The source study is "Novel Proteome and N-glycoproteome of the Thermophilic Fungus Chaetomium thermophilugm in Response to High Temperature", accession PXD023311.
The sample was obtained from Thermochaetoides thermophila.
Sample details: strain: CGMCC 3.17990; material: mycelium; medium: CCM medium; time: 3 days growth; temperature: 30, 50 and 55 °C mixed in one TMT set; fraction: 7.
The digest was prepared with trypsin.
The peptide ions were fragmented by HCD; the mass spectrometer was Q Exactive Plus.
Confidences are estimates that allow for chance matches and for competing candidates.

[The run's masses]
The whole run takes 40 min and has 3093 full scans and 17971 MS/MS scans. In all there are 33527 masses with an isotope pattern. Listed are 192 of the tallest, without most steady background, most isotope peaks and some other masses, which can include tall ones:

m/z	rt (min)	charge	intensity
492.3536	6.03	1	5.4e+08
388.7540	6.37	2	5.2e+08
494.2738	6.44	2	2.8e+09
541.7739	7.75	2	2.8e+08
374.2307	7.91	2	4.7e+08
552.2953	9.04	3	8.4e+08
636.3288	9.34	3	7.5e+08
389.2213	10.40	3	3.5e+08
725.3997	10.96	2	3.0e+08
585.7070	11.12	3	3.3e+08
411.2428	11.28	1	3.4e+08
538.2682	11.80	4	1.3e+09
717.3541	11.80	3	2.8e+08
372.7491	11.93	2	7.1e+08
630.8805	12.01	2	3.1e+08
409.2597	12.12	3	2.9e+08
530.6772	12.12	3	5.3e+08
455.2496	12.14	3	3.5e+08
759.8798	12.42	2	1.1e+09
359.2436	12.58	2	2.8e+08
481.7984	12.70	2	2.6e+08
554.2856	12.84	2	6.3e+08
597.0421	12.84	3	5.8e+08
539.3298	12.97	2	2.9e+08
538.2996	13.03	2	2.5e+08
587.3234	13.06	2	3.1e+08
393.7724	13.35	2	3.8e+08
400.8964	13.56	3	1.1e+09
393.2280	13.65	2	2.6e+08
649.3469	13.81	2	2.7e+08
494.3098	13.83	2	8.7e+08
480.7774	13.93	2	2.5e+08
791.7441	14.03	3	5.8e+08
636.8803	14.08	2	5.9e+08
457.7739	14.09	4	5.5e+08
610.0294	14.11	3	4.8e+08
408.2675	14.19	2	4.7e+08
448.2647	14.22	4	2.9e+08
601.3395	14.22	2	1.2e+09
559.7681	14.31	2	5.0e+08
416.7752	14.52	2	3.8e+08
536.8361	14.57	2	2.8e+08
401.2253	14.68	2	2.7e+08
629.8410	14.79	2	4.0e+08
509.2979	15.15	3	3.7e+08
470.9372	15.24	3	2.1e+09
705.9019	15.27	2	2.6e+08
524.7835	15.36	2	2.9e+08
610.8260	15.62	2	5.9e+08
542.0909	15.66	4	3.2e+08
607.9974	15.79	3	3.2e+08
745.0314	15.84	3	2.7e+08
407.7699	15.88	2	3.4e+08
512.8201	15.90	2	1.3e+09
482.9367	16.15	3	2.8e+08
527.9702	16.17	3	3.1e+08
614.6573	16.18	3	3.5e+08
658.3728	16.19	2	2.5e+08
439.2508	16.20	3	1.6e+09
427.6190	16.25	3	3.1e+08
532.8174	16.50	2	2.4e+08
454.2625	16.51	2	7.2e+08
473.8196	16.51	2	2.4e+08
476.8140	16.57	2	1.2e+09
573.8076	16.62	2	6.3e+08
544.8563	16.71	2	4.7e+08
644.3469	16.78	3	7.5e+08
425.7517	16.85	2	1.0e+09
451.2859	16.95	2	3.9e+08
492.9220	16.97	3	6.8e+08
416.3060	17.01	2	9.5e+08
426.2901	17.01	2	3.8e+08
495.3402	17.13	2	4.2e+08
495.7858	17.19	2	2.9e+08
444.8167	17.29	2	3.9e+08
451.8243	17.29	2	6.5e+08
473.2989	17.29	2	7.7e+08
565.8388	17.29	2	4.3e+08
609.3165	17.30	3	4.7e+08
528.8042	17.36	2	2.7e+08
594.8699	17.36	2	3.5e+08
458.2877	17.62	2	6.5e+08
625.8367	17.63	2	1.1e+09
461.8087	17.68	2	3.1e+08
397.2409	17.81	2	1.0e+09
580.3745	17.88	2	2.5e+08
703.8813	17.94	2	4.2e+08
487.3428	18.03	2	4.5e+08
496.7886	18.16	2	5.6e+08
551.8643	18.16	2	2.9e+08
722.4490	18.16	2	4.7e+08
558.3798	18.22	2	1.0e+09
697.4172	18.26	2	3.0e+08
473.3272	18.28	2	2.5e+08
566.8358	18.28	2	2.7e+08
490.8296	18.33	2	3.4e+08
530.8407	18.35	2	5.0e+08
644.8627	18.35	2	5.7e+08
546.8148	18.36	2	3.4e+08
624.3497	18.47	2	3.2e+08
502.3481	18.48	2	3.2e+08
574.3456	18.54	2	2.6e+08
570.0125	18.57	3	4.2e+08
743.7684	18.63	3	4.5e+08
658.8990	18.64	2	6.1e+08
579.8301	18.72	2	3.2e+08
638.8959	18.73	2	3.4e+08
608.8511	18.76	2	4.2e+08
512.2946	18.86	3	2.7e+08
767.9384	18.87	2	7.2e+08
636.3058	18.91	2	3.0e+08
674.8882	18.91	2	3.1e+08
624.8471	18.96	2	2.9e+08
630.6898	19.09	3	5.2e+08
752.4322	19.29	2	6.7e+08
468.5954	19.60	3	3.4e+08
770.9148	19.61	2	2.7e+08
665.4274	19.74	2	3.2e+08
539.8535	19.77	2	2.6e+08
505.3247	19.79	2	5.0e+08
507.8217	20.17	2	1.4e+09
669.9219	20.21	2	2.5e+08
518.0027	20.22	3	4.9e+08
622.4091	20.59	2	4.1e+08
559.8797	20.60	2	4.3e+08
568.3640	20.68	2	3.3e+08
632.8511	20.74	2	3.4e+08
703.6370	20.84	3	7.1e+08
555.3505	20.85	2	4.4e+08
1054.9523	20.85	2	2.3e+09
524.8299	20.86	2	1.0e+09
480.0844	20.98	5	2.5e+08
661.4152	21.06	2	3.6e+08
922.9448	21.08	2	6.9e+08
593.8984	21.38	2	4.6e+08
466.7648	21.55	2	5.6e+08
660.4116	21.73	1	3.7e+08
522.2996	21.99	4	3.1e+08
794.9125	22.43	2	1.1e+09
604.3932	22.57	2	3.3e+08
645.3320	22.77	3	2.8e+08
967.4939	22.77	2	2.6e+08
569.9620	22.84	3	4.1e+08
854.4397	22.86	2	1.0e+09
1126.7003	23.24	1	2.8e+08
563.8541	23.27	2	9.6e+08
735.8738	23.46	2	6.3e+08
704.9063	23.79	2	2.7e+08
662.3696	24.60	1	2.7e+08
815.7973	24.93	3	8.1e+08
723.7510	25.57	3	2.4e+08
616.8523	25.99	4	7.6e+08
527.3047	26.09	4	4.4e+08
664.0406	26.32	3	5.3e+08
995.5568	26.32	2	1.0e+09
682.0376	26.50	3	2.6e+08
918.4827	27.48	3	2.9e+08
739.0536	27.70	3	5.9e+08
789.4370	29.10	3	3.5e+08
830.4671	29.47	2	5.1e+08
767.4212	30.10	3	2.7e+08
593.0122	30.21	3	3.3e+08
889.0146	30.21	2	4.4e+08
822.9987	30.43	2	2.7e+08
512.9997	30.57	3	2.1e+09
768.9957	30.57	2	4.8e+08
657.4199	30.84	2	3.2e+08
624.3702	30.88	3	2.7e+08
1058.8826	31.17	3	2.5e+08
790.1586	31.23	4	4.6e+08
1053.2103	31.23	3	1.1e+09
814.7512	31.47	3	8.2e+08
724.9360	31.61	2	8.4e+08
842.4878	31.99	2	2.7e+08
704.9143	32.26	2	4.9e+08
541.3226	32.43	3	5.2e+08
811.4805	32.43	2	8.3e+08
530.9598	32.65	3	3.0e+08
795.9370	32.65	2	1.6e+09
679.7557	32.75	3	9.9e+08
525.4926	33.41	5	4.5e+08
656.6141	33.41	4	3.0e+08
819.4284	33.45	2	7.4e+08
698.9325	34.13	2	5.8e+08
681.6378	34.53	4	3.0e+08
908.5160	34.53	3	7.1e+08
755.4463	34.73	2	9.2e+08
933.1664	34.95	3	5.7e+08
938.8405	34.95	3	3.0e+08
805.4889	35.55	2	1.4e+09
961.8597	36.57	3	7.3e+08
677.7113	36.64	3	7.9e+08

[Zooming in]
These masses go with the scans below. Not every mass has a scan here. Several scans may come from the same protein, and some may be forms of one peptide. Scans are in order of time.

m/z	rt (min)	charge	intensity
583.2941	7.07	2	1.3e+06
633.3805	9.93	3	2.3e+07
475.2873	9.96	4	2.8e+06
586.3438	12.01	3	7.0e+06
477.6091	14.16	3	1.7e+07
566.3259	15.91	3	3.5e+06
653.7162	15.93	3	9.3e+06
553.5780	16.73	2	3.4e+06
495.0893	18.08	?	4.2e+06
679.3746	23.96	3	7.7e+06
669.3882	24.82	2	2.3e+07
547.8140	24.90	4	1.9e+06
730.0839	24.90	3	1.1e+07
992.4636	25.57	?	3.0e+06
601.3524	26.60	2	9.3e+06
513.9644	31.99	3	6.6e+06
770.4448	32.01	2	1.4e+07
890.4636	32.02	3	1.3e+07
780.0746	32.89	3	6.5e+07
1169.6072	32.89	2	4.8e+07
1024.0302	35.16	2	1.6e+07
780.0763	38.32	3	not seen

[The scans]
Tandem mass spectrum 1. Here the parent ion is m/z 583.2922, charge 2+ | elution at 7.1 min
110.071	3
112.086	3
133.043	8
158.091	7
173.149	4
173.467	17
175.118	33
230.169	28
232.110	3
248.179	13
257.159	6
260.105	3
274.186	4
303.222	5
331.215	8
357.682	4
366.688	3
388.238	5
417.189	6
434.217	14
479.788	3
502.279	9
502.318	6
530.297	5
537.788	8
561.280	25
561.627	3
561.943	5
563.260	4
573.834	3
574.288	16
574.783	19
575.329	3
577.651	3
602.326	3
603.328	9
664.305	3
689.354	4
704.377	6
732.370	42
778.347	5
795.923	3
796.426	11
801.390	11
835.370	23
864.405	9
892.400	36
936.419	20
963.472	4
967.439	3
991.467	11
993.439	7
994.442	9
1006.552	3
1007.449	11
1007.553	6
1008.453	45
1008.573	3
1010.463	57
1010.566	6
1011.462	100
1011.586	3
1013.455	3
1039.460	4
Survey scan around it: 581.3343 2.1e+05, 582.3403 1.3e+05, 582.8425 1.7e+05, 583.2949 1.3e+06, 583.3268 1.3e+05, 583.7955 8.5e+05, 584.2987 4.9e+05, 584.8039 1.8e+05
What it could be:
- (+229.16)-TGNTEC(+57.02)VR 0.99
Protein: asparaginase (CTHT_0061320, G0SFA1, Chaetomium thermophilum)
Identified fragments: y1 175.118, y2 274.186, y3 434.217, y4 563.260, y5 664.305, y6 778.347, y7 835.370, b1 331.215, b2 388.238, b3 502.279, b4 603.328, b5 732.370, b6 892.400, b7 991.467, y1-NH3 158.091, y2-NH3 257.159, y3-NH3 417.189, a1 303.222, a4 575.329, a5 704.377, a6 864.405, a7 963.472, precursor-H2O^2 574.288, precursor-NH3^2 574.783, imm R-NH3 112.086, imm C(cam) 133.043, intact tag 230.169

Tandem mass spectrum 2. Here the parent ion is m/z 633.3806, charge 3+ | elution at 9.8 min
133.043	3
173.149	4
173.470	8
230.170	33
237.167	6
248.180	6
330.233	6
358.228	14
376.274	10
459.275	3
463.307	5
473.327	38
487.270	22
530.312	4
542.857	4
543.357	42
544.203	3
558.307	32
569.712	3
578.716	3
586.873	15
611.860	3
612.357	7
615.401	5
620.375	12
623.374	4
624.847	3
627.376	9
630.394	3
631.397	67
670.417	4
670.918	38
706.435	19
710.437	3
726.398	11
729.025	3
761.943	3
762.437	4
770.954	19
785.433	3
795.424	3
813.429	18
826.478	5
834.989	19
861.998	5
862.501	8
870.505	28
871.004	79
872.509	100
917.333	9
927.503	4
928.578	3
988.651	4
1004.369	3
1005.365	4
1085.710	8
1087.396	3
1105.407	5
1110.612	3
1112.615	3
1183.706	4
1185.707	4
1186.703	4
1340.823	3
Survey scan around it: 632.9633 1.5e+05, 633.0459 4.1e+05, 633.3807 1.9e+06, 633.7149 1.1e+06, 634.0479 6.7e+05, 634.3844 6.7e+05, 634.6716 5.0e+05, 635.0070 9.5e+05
What it could be:
- (+229.16)-QEAPASPK(+229.16)PASK(+229.16) 0.99
Protein: dihydrolipoyllysine-residue succinyltransferase (CTHT_0048180, G0SAX9, Chaetomium thermophilum)
Identified fragments: y1 376.274, y2 463.307, y4 631.397, y5 988.651, y6 1085.710, y6^2 543.357, y7^2 586.873, y9 1340.823, y9^2 670.918, y10^2 706.435, y11^2 770.954, b1 358.228, b2 487.270, b3 558.307, b5 726.398, b6 813.429, y11-NH3^2 762.437, b6-H2O 795.424, a1 330.233, a2 459.275, a3 530.312, a6 785.433, precursor-H2O^3 627.376, internal PASPK(+229.16) 710.437, intact tag 230.170

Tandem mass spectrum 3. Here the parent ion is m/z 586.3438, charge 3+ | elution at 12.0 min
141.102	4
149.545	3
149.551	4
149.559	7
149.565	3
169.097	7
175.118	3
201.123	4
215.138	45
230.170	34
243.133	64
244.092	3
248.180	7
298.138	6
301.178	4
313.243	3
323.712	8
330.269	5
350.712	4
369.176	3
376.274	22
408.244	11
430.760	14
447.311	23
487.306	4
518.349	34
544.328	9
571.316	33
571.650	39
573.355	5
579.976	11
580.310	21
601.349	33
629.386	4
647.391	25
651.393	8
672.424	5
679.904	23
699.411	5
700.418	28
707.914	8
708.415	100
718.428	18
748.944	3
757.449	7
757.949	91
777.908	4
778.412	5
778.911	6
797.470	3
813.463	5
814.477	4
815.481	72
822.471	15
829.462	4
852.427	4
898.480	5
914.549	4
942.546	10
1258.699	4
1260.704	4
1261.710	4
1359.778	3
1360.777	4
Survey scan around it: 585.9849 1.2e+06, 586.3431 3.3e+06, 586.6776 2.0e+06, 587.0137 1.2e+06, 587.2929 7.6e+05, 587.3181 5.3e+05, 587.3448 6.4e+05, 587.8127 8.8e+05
What it could be:
- LEVGGEK(+229.16)PAEAAK(+229.16) 0.99
Protein: dihydrolipoyllysine-residue succinyltransferase (CTHT_0048180, G0SAX9, Chaetomium thermophilum)
Identified fragments: y1 376.274, y2 447.311, y3 518.349, y4 647.391, y5 718.428, y6 815.481, y6^2 408.244, y8^2 651.393, y9^2 679.904, y10^2 708.415, y11^2 757.949, y12^2 822.471, b2 243.133, b7 942.546, y4-H2O 629.386, y5-H2O 700.418, y5-H2O^2 350.712, y6-H2O 797.470, y10-H2O^2 699.411, y11-H2O^2 748.944, y12-H2O^2 813.463, a2 215.138, a7 914.549, internal PA-CO 141.102, internal PA 169.097, internal GGE 244.092, internal PAE 298.138, internal PAEA 369.176, internal EK(+229.16) 487.306, internal GEK(+229.16) 544.328, internal GGEK(+229.16) 601.349, intact tag 230.170

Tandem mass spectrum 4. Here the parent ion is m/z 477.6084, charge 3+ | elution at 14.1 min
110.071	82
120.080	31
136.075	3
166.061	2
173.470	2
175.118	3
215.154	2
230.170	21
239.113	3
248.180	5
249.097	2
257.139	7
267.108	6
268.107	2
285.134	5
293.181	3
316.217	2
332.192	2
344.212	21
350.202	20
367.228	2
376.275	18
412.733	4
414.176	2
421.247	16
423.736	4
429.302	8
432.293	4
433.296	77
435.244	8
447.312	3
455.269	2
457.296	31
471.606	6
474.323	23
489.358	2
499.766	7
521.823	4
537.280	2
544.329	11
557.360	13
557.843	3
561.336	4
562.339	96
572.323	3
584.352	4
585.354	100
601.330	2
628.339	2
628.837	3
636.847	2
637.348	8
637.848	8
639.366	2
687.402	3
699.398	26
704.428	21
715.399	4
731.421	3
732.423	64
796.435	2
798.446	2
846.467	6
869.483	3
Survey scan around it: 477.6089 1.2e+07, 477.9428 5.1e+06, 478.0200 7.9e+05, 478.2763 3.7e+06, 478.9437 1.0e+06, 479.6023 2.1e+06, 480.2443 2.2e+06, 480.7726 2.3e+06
What it could be:
- (+229.16)-NLQFHEGK(+229.16) 0.99
Protein: Mitochondrial ATPase complex subunit ATP10 (CTHT_0009620, G0S0D4, Chaetomium thermophilum)
Identified fragments: y1 376.275, y2 433.296, y3 562.339, y4 699.398, y4^2 350.202, y5 846.467, y5^2 423.736, b1 344.212, b2 457.296, b3 585.354, b4 732.423, b5 869.483, b5^2 435.244, b6^2 499.766, y3-H2O 544.329, b4-NH3 715.399, a1 316.217, a2 429.302, a3 557.360, a4 704.428, precursor-H2O^3 471.606, internal HE-CO 239.113, internal HE-H2O 249.097, internal FH-CO 257.139, internal HE 267.108, internal FH 285.134, internal FHE 414.176, imm H 110.071, imm F 120.080, intact tag 230.170

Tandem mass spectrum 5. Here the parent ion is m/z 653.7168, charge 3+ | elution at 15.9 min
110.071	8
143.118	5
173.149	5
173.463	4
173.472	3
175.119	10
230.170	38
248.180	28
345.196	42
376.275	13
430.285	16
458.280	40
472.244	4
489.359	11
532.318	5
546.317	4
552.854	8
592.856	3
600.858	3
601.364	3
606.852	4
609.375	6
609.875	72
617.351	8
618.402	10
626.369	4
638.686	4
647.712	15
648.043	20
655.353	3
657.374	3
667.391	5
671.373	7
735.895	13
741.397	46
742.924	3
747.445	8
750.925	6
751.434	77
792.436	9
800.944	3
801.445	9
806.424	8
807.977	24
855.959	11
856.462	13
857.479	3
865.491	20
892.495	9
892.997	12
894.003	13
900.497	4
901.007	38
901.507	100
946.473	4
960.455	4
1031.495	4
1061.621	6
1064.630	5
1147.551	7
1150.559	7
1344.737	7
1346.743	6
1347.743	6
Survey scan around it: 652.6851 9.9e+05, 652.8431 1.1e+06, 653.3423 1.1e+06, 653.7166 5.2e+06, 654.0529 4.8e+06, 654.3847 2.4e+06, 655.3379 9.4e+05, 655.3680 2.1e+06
What it could be:
- (+229.16)-DIPADNK(+229.16)EELK(+229.16) 0.99
Protein: Long-chain fatty acid CoA ligase-like protein (CTHT_0008560, G0S032, Chaetomium thermophilum)
Identified fragments: y1 376.275, y2 489.359, y3 618.402, y4 747.445, y5^2 552.854, y6^2 609.875, y7^2 667.391, y9^2 751.434, y10^2 807.977, b1 345.196, b2 458.280, b4 626.369, b5 741.397, b7^2 606.852, b8^2 671.373, b9^2 735.895, b10^2 792.436, y9-NH3^2 742.924, a2 430.285, precursor-H2O^3 647.712, precursor-NH3^3 648.043, intact tag 230.170

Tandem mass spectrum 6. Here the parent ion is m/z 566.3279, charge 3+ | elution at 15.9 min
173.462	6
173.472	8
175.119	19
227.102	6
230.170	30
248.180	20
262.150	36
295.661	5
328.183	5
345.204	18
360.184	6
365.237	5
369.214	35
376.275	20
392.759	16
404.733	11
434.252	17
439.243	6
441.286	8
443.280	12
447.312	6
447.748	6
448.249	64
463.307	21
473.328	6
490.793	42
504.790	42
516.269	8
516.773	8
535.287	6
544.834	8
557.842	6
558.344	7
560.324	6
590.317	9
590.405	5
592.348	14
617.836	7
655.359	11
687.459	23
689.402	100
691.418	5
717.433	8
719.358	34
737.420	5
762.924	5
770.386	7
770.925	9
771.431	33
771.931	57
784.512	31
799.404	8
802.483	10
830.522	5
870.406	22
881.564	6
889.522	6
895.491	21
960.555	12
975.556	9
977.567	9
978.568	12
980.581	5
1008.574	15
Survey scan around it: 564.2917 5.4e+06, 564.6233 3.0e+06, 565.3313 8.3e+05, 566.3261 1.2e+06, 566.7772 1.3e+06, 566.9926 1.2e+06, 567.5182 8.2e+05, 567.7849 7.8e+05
What it could be:
- (+229.16)-AAAM(+15.99)EPPPPTLK(+229.16) 0.99
Protein: Vacuolar protein sorting-associated protein 1 (CTHT_0061810, G0SFF0, Chaetomium thermophilum)
Identified fragments: y1 376.275, y3 590.405, y4 687.459, y5 784.512, y5^2 392.759, y6 881.564, y6^2 441.286, b3 443.280, b4 590.317, b5 719.358, b5-CH4SO 655.359, precursor-H2O^3 560.324, intact tag 230.170

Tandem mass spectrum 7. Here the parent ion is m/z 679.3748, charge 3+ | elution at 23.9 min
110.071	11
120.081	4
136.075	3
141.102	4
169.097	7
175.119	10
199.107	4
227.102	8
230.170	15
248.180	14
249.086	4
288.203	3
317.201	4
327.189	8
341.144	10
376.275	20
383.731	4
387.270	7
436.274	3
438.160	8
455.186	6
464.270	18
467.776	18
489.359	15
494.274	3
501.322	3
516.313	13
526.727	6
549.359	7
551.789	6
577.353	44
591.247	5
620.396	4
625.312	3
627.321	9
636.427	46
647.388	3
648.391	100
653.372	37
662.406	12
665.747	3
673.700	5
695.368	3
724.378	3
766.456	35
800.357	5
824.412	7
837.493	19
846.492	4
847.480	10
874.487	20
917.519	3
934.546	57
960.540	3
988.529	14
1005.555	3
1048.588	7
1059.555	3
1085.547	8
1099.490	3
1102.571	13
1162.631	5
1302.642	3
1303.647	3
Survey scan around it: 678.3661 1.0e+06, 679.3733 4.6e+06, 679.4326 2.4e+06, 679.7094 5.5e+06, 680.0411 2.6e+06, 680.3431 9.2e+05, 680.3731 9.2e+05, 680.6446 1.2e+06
What it could be:
- (+229.16)-SFIAPENNPALHEVLR 0.99
Protein: Mitochondrial ATPase complex subunit ATP10 (CTHT_0009620, G0S0D4, Chaetomium thermophilum)
Identified fragments: y1 175.119, y2 288.203, y3 387.270, y4 516.313, y5 653.372, y5^2 327.189, y6 766.456, y6^2 383.731, y7 837.493, y8 934.546, y8^2 467.776, y9 1048.588, y10 1162.631, b1 317.201, b2 464.270, b3 577.353, b4 648.391, b6 874.487, b7 988.529, b8 1102.571, y8-NH3 917.519, b8-NH3 1085.547, a2 436.274, a3 549.359, a4 620.396, a6 846.492, precursor-NH3^3 673.700, internal AP-CO 141.102, internal AP 169.097, internal PE-CO 199.107, internal PE 227.102, internal PEN 341.144, internal PENN 455.186, imm H 110.071, imm F 120.081, intact tag 230.170

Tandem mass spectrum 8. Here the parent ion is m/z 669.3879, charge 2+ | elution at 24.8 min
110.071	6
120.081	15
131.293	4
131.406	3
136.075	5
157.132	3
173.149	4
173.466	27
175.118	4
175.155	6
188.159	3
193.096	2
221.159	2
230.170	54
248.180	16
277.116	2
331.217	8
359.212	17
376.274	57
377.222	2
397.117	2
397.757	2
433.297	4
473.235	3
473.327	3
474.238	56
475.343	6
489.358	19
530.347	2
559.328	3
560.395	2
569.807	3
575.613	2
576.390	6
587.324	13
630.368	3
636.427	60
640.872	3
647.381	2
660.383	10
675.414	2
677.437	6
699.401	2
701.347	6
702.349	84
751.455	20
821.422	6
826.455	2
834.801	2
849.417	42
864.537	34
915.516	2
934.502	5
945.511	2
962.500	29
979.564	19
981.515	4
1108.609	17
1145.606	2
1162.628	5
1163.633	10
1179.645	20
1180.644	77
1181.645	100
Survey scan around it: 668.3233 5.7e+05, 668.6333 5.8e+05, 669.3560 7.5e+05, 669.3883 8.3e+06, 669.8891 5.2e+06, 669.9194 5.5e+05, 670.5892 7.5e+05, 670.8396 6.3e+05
What it could be:
- (+229.16)-EDIDFIK(+229.16) 0.99
Protein: Carbonic anhydrase (CTHT_0069120, G0SH88, Chaetomium thermophilum)
Identified fragments: y1 376.274, y2 489.358, y3 636.427, y4 751.455, y5 864.537, y6 979.564, b1 359.212, b2 474.238, b3 587.324, b4 702.349, b5 849.417, b6 962.500, a1 331.217, a3 559.328, a5 821.422, a6 934.502, precursor-H2O^2 660.383, imm F 120.081, intact tag 230.170

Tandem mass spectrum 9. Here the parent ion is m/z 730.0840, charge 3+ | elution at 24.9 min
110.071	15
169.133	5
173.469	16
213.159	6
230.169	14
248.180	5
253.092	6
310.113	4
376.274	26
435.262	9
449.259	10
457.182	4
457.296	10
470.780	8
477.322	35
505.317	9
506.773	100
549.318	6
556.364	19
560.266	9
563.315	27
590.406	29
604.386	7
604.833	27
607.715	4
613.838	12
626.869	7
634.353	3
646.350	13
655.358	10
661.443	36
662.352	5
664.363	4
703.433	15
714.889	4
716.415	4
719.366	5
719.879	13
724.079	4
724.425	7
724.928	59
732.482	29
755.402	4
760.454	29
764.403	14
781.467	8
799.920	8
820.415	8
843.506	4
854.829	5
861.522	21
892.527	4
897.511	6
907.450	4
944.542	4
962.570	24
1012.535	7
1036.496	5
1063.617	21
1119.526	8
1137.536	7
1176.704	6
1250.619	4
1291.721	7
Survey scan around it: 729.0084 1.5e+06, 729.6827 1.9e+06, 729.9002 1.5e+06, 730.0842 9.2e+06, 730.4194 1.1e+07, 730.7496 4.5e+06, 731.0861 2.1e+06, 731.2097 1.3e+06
What it could be:
- (+229.16)-AGVVFGHDLTTEAALTK(+229.16) 0.99
Protein: asparaginase (CTHT_0061320, G0SFA1, Chaetomium thermophilum)
Identified fragments: y1 376.274, y2 477.322, y3 590.406, y4 661.443, y5 732.482, y6 861.522, y7 962.570, y8 1063.617, y9 1176.704, y10 1291.721, b3 457.296, b4 556.364, b5 703.433, b6 760.454, b7 897.511, b7^2 449.259, b8 1012.535, b8^2 506.773, b9^2 563.315, b10^2 613.838, b11^2 664.363, b13^2 764.403, b14^2 799.920, y6-H2O 843.506, b10-H2O^2 604.833, b11-H2O^2 655.358, b12-H2O^2 719.879, b13-H2O^2 755.402, precursor-H2O^3 724.079, internal HD 253.092, internal GHD 310.113, internal FGHD 457.182, imm H 110.071, intact tag 230.169

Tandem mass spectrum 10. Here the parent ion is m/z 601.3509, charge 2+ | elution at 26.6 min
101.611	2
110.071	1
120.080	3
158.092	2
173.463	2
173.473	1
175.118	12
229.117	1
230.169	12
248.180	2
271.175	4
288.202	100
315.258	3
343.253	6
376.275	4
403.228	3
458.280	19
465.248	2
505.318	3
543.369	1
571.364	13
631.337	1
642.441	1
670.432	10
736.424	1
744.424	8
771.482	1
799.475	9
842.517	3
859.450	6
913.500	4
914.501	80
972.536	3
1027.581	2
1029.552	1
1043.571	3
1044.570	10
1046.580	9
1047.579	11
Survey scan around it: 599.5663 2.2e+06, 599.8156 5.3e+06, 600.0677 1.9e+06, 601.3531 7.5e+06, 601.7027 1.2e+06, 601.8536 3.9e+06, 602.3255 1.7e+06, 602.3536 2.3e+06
What it could be:
- (+229.16)-IDIVEDIR 0.99
Protein: Deoxyhypusine synthase (CTHT_0015690, G0S220, Chaetomium thermophilum)
Identified fragments: y1 175.118, y2 288.202, y3 403.228, y5 631.337, y6 744.424, y7 859.450, b1 343.253, b2 458.280, b3 571.364, b4 670.432, b5 799.475, b6 914.501, b7 1027.581, y1-NH3 158.092, y2-NH3 271.175, a1 315.258, a3 543.369, a4 642.441, a5 771.482, internal DI 229.117, intact tag 230.169

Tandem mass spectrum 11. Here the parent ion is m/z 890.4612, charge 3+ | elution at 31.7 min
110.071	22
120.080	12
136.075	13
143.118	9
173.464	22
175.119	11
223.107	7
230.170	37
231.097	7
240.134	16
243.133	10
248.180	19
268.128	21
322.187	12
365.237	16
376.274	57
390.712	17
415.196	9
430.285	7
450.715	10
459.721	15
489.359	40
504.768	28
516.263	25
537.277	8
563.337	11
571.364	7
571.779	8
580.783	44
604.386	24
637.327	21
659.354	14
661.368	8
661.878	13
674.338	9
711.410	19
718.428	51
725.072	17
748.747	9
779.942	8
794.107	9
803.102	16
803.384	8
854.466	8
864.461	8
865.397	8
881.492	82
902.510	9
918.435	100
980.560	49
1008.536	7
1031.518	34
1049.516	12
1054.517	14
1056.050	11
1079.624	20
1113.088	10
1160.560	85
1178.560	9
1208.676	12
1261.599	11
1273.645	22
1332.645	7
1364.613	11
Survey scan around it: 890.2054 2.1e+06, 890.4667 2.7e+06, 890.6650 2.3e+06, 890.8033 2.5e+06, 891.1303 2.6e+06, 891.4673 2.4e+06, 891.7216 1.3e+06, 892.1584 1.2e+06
What it could be:
- (+229.16)-SINDGSDLELSTEVVYNDIK(+229.16) 0.90
Protein: Hydantoin racemase-like protein (CTHT_0041880, G0SAD4, Chaetomium thermophilum)
Identified fragments: y1 376.274, y2 489.359, y3 604.386, y4 718.428, y5 881.492, y6 980.560, y7 1079.624, y8 1208.676, b2 430.285, b4 659.354, b7 918.435, b8 1031.518, b9 1160.560, b10 1273.645, y5-NH3 864.461, internal TE 231.097, internal LE 243.133, imm Y 136.075, intact tag 230.170

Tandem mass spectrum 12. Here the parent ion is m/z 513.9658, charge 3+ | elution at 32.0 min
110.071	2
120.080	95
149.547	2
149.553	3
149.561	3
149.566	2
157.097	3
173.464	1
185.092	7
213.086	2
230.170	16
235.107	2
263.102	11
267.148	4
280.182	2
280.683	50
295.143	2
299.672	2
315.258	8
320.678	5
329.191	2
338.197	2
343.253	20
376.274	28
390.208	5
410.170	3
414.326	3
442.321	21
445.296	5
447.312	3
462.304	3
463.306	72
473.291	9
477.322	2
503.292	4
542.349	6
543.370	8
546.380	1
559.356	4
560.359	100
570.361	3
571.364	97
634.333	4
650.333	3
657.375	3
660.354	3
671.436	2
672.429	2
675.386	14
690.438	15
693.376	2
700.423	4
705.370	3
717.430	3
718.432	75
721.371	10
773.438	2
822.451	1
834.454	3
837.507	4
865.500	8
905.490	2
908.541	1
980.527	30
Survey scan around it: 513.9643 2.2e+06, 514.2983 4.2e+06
What it could be:
- (+229.16)-IVEFFDPSK(+229.16) 0.99
Protein: Ribosomal protein (CTHT_0034790, G0S6G0, Chaetomium thermophilum)
Identified fragments: y1 376.274, y2 463.306, y3 560.359, y3^2 280.683, y4 675.386, y4^2 338.197, y5 822.451, b1 343.253, b2 442.321, b3 571.364, b4 718.432, b5 865.500, b6 980.527, y2-H2O 445.296, y3-H2O 542.349, y4-H2O 657.375, y4-H2O^2 329.191, b4-H2O 700.423, a1 315.258, a2 414.326, a3 543.370, a4 690.438, a5 837.507, internal PS-CO 157.097, internal PS 185.092, internal DP 213.086, internal FD-CO 235.107, internal FD 263.102, internal FF-CO 267.148, internal FF 295.143, internal FFD 410.170, imm F 120.080, intact tag 230.170
Further peaks fit a co-eluting peptide: (+229.16)-FDTGALAMITGGR [z=3] - y4 390.208, y5 503.292, y6 634.333, b4 650.333, y7 705.370, b5 721.371, b6 834.454, b7 905.490

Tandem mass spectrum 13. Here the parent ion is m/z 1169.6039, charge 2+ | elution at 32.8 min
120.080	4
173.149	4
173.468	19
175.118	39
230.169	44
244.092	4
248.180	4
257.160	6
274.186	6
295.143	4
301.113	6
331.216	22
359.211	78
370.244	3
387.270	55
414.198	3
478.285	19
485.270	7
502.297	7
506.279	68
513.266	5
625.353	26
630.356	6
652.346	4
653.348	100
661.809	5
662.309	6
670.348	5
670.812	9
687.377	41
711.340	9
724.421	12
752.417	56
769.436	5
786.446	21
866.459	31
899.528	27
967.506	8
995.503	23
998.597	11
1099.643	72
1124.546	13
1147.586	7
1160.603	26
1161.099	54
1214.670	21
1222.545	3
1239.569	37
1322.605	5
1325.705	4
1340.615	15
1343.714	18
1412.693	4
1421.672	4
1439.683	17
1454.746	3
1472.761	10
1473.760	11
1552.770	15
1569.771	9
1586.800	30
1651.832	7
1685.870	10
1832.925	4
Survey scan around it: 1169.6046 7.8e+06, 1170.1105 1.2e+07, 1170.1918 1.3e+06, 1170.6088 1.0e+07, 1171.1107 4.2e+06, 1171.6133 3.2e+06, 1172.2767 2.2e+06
What it could be:
- (+229.16)-EFFVNEEDTVLVGQDLVR 0.99
Protein: dihydrolipoyllysine-residue succinyltransferase (CTHT_0048180, G0SAX9, Chaetomium thermophilum)
Identified fragments: y1 175.118, y2 274.186, y3 387.270, y4 502.297, y5 630.356, y6 687.377, y7 786.446, y8 899.528, y9 998.597, y10 1099.643, y11 1214.670, y12 1343.714, y13 1472.761, y14 1586.800, y15 1685.870, y16 1832.925, b1 359.211, b2 506.279, b3 653.348, b4 752.417, b5 866.459, b6 995.503, b7 1124.546, b8 1239.569, b9 1340.615, b10 1439.683, b11 1552.770, b12 1651.832, y2-NH3 257.160, y3-NH3 370.244, y4-NH3 485.270, y6-NH3 670.348, y12-H2O 1325.705, y13-H2O 1454.746, y14-NH3 1569.771, b8-NH3 1222.545, b9-H2O 1322.605, b10-H2O 1421.672, a1 331.216, a2 478.285, a3 625.353, a4 724.421, a6 967.506, precursor-H2O^2 1160.603, precursor-NH3^2 1161.099, internal NE 244.092, internal FF 295.143, internal GQD 301.113, internal GQDL 414.198, imm F 120.080, intact tag 230.169, y13 iso1 1473.760

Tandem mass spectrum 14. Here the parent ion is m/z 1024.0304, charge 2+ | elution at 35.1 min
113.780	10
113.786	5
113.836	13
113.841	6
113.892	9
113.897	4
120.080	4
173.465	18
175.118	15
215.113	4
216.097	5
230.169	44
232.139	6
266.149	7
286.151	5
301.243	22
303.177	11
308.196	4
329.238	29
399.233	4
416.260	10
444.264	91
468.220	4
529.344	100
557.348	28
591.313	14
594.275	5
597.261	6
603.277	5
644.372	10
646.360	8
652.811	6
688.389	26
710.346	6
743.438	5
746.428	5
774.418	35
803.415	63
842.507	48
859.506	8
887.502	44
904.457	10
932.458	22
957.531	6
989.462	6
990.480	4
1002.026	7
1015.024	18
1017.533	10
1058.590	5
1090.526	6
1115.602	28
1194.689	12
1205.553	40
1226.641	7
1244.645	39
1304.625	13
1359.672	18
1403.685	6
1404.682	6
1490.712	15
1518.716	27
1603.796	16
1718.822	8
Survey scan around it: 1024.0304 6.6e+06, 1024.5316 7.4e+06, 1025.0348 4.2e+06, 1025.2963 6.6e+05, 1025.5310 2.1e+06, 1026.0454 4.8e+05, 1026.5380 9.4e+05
What it could be:
- (+229.16)-VDLMDEGTDVVDILAGR 0.99
Protein: Vacuolar protein sorting-associated protein 1 (CTHT_0061810, G0SFF0, Chaetomium thermophilum)
Identified fragments: y1 175.118, y2 232.139, y3 303.177, y4 416.260, y5 529.344, y6 644.372, y7 743.438, y8 842.507, y9 957.531, y10 1058.590, y11 1115.602, y12 1244.645, y13 1359.672, y14 1490.712, y15 1603.796, y16 1718.822, b1 329.238, b2 444.264, b3 557.348, b4 688.389, b5 803.415, b6 932.458, b8 1090.526, b9 1205.553, b10 1304.625, b11 1403.685, b12 1518.716, y2-NH3 215.113, y3-NH3 286.151, y4-NH3 399.233, y12-H2O 1226.641, a1 301.243, a6 904.457, precursor-H2O^2 1015.024, intact tag 230.169, b11 iso1 1404.682

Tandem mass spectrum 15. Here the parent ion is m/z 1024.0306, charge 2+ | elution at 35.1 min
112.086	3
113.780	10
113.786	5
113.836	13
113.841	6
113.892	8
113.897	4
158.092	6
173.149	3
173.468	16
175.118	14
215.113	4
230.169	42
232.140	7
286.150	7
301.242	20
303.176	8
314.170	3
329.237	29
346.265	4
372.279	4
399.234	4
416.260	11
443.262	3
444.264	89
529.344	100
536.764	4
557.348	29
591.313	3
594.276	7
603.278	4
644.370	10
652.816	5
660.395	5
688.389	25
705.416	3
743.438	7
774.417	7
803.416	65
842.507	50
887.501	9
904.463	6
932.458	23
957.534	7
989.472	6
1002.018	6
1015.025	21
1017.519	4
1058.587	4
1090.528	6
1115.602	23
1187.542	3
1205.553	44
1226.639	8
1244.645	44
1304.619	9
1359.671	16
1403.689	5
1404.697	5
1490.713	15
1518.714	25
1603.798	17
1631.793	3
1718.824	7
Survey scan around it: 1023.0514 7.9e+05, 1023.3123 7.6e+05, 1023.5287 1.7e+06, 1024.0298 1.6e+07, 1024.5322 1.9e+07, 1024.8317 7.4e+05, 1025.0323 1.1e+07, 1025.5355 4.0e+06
The same precursor as scan 14 and at about the same time. Shared peaks include scan 14's y9, y10, y11, y12, y13, y14, y15 and y16.
What it could be:
- (+229.16)-VDLMDEGTDVVDILAGR 0.99
Protein: Vacuolar protein sorting-associated protein 1 (CTHT_0061810, G0SFF0, Chaetomium thermophilum)
Identified fragments: y1 175.118, y2 232.140, y3 303.176, y4 416.260, y5 529.344, y6 644.370, y7 743.438, y8 842.507, y9 957.534, y10 1058.587, y11 1115.602, y12 1244.645, y13 1359.671, y14 1490.713, y15 1603.798, y16 1718.824, b1 329.237, b2 444.264, b3 557.348, b4 688.389, b5 803.416, b6 932.458, b7 989.472, b8 1090.528, b9 1205.553, b10 1304.619, b11 1403.689, b12 1518.714, b13 1631.793, y1-NH3 158.092, y2-NH3 215.113, y3-NH3 286.150, y4-NH3 399.234, y12-H2O 1226.639, b9-H2O 1187.542, a1 301.242, a4 660.395, a6 904.463, precursor-H2O^2 1015.025, internal DVV 314.170, imm R-NH3 112.086, intact tag 230.169, b11 iso1 1404.697

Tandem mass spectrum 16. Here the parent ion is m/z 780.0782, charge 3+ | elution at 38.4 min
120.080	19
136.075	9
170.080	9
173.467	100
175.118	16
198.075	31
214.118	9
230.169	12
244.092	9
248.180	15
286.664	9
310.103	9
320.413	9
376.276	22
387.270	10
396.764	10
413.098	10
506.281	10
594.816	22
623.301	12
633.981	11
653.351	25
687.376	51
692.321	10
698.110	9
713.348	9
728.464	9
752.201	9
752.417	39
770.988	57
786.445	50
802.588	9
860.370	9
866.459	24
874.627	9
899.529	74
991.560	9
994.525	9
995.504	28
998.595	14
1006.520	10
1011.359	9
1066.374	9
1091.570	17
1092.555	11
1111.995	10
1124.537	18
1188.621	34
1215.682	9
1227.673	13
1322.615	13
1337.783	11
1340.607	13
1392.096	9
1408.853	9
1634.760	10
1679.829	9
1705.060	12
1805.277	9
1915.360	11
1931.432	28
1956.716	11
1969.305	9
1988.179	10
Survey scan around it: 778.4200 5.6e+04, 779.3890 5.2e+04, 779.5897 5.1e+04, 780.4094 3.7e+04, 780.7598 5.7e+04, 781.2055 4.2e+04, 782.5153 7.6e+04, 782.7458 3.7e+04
The same neutral mass as scan 13, at another charge, but 6 min later. Recurring here: that scan's b7, b9, y1, y3, y6, y7, y8 and y9.
What it could be:
- (+229.16)-EFFVNEEDTVLVGQDLVR 0.90
Protein: dihydrolipoyllysine-residue succinyltransferase (CTHT_0048180, G0SAX9, Chaetomium thermophilum)
Identified fragments: y1 175.118, y3 387.270, y6 687.376, y7 786.445, y8 899.529, y9 998.595, b2 506.281, b3 653.351, b4 752.417, b5 866.459, b6 995.504, b7 1124.537, b9 1340.607, b9-H2O 1322.615, imm F 120.080, intact tag 230.169

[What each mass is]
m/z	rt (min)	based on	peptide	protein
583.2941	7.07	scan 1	(+229.16)-TGNTEC(+57.02)VR	asparaginase (G0SFA1)
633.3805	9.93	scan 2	(+229.16)-QEAPASPK(+229.16)PASK(+229.16)	dihydrolipoyllysine-residue succinyltransferase (G0SAX9)
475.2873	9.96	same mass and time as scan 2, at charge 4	(+229.16)-QEAPASPK(+229.16)PASK(+229.16)	dihydrolipoyllysine-residue succinyltransferase (G0SAX9)
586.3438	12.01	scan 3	LEVGGEK(+229.16)PAEAAK(+229.16)	dihydrolipoyllysine-residue succinyltransferase (G0SAX9)
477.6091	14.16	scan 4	(+229.16)-NLQFHEGK(+229.16)	Mitochondrial ATPase complex subunit ATP10 (G0S0D4)
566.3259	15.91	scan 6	(+229.16)-AAAM(+15.99)EPPPPTLK(+229.16)	Vacuolar protein sorting-associated protein 1 (G0SFF0)
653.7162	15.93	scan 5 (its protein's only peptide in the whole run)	(+229.16)-DIPADNK(+229.16)EELK(+229.16)	Long-chain fatty acid CoA ligase-like protein (G0S032) (rests on one peptide)
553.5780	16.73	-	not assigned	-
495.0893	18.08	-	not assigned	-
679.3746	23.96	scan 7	(+229.16)-SFIAPENNPALHEVLR	Mitochondrial ATPase complex subunit ATP10 (G0S0D4)
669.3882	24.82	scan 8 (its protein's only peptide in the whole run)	(+229.16)-EDIDFIK(+229.16)	Carbonic anhydrase (G0SH88) (rests on one peptide)
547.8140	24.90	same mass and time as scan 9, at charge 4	(+229.16)-AGVVFGHDLTTEAALTK(+229.16)	asparaginase (G0SFA1)
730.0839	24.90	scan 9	(+229.16)-AGVVFGHDLTTEAALTK(+229.16)	asparaginase (G0SFA1)
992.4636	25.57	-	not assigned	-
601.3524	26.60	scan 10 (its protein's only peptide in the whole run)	(+229.16)-IDIVEDIR	Deoxyhypusine synthase (G0S220) (rests on one peptide)
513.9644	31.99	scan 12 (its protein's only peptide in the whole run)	(+229.16)-IVEFFDPSK(+229.16)	Ribosomal protein (G0S6G0) (rests on one peptide)
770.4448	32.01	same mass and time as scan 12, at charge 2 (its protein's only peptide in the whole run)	(+229.16)-IVEFFDPSK(+229.16)	Ribosomal protein (G0S6G0) (rests on one peptide)
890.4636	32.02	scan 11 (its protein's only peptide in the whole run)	(+229.16)-SINDGSDLELSTEVVYNDIK(+229.16)	Hydantoin racemase-like protein (G0SAD4) (rests on one peptide)
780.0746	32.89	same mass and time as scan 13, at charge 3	(+229.16)-EFFVNEEDTVLVGQDLVR	dihydrolipoyllysine-residue succinyltransferase (G0SAX9)
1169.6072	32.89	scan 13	(+229.16)-EFFVNEEDTVLVGQDLVR	dihydrolipoyllysine-residue succinyltransferase (G0SAX9)
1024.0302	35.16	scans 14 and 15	(+229.16)-VDLMDEGTDVVDILAGR	Vacuolar protein sorting-associated protein 1 (G0SFF0)
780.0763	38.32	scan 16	(+229.16)-EFFVNEEDTVLVGQDLVR	dihydrolipoyllysine-residue succinyltransferase (G0SAX9)

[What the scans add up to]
- Scans 1 and 9: 2 peptides of asparaginase (CTHT_0061320, G0SFA1, Chaetomium thermophilum). These scans cover residues 340-356 and 491-498 of its 593 residues.
- Scans 2, 3, 13 and 16: 3 peptides of dihydrolipoyllysine-residue succinyltransferase (CTHT_0048180, G0SAX9, Chaetomium thermophilum). These scans cover residues 96-126 and 164-175 of its 420 residues.
- Scans 4 and 7: 2 peptides of Mitochondrial ATPase complex subunit ATP10 (CTHT_0009620, G0S0D4, Chaetomium thermophilum). These scans cover residues 157-164 and 225-240 of its 367 residues.
- Scans 6, 14 and 15: 2 peptides of Vacuolar protein sorting-associated protein 1 (CTHT_0061810, G0SFF0, Chaetomium thermophilum). These scans cover residues 241-257 and 587-598 of its 698 residues.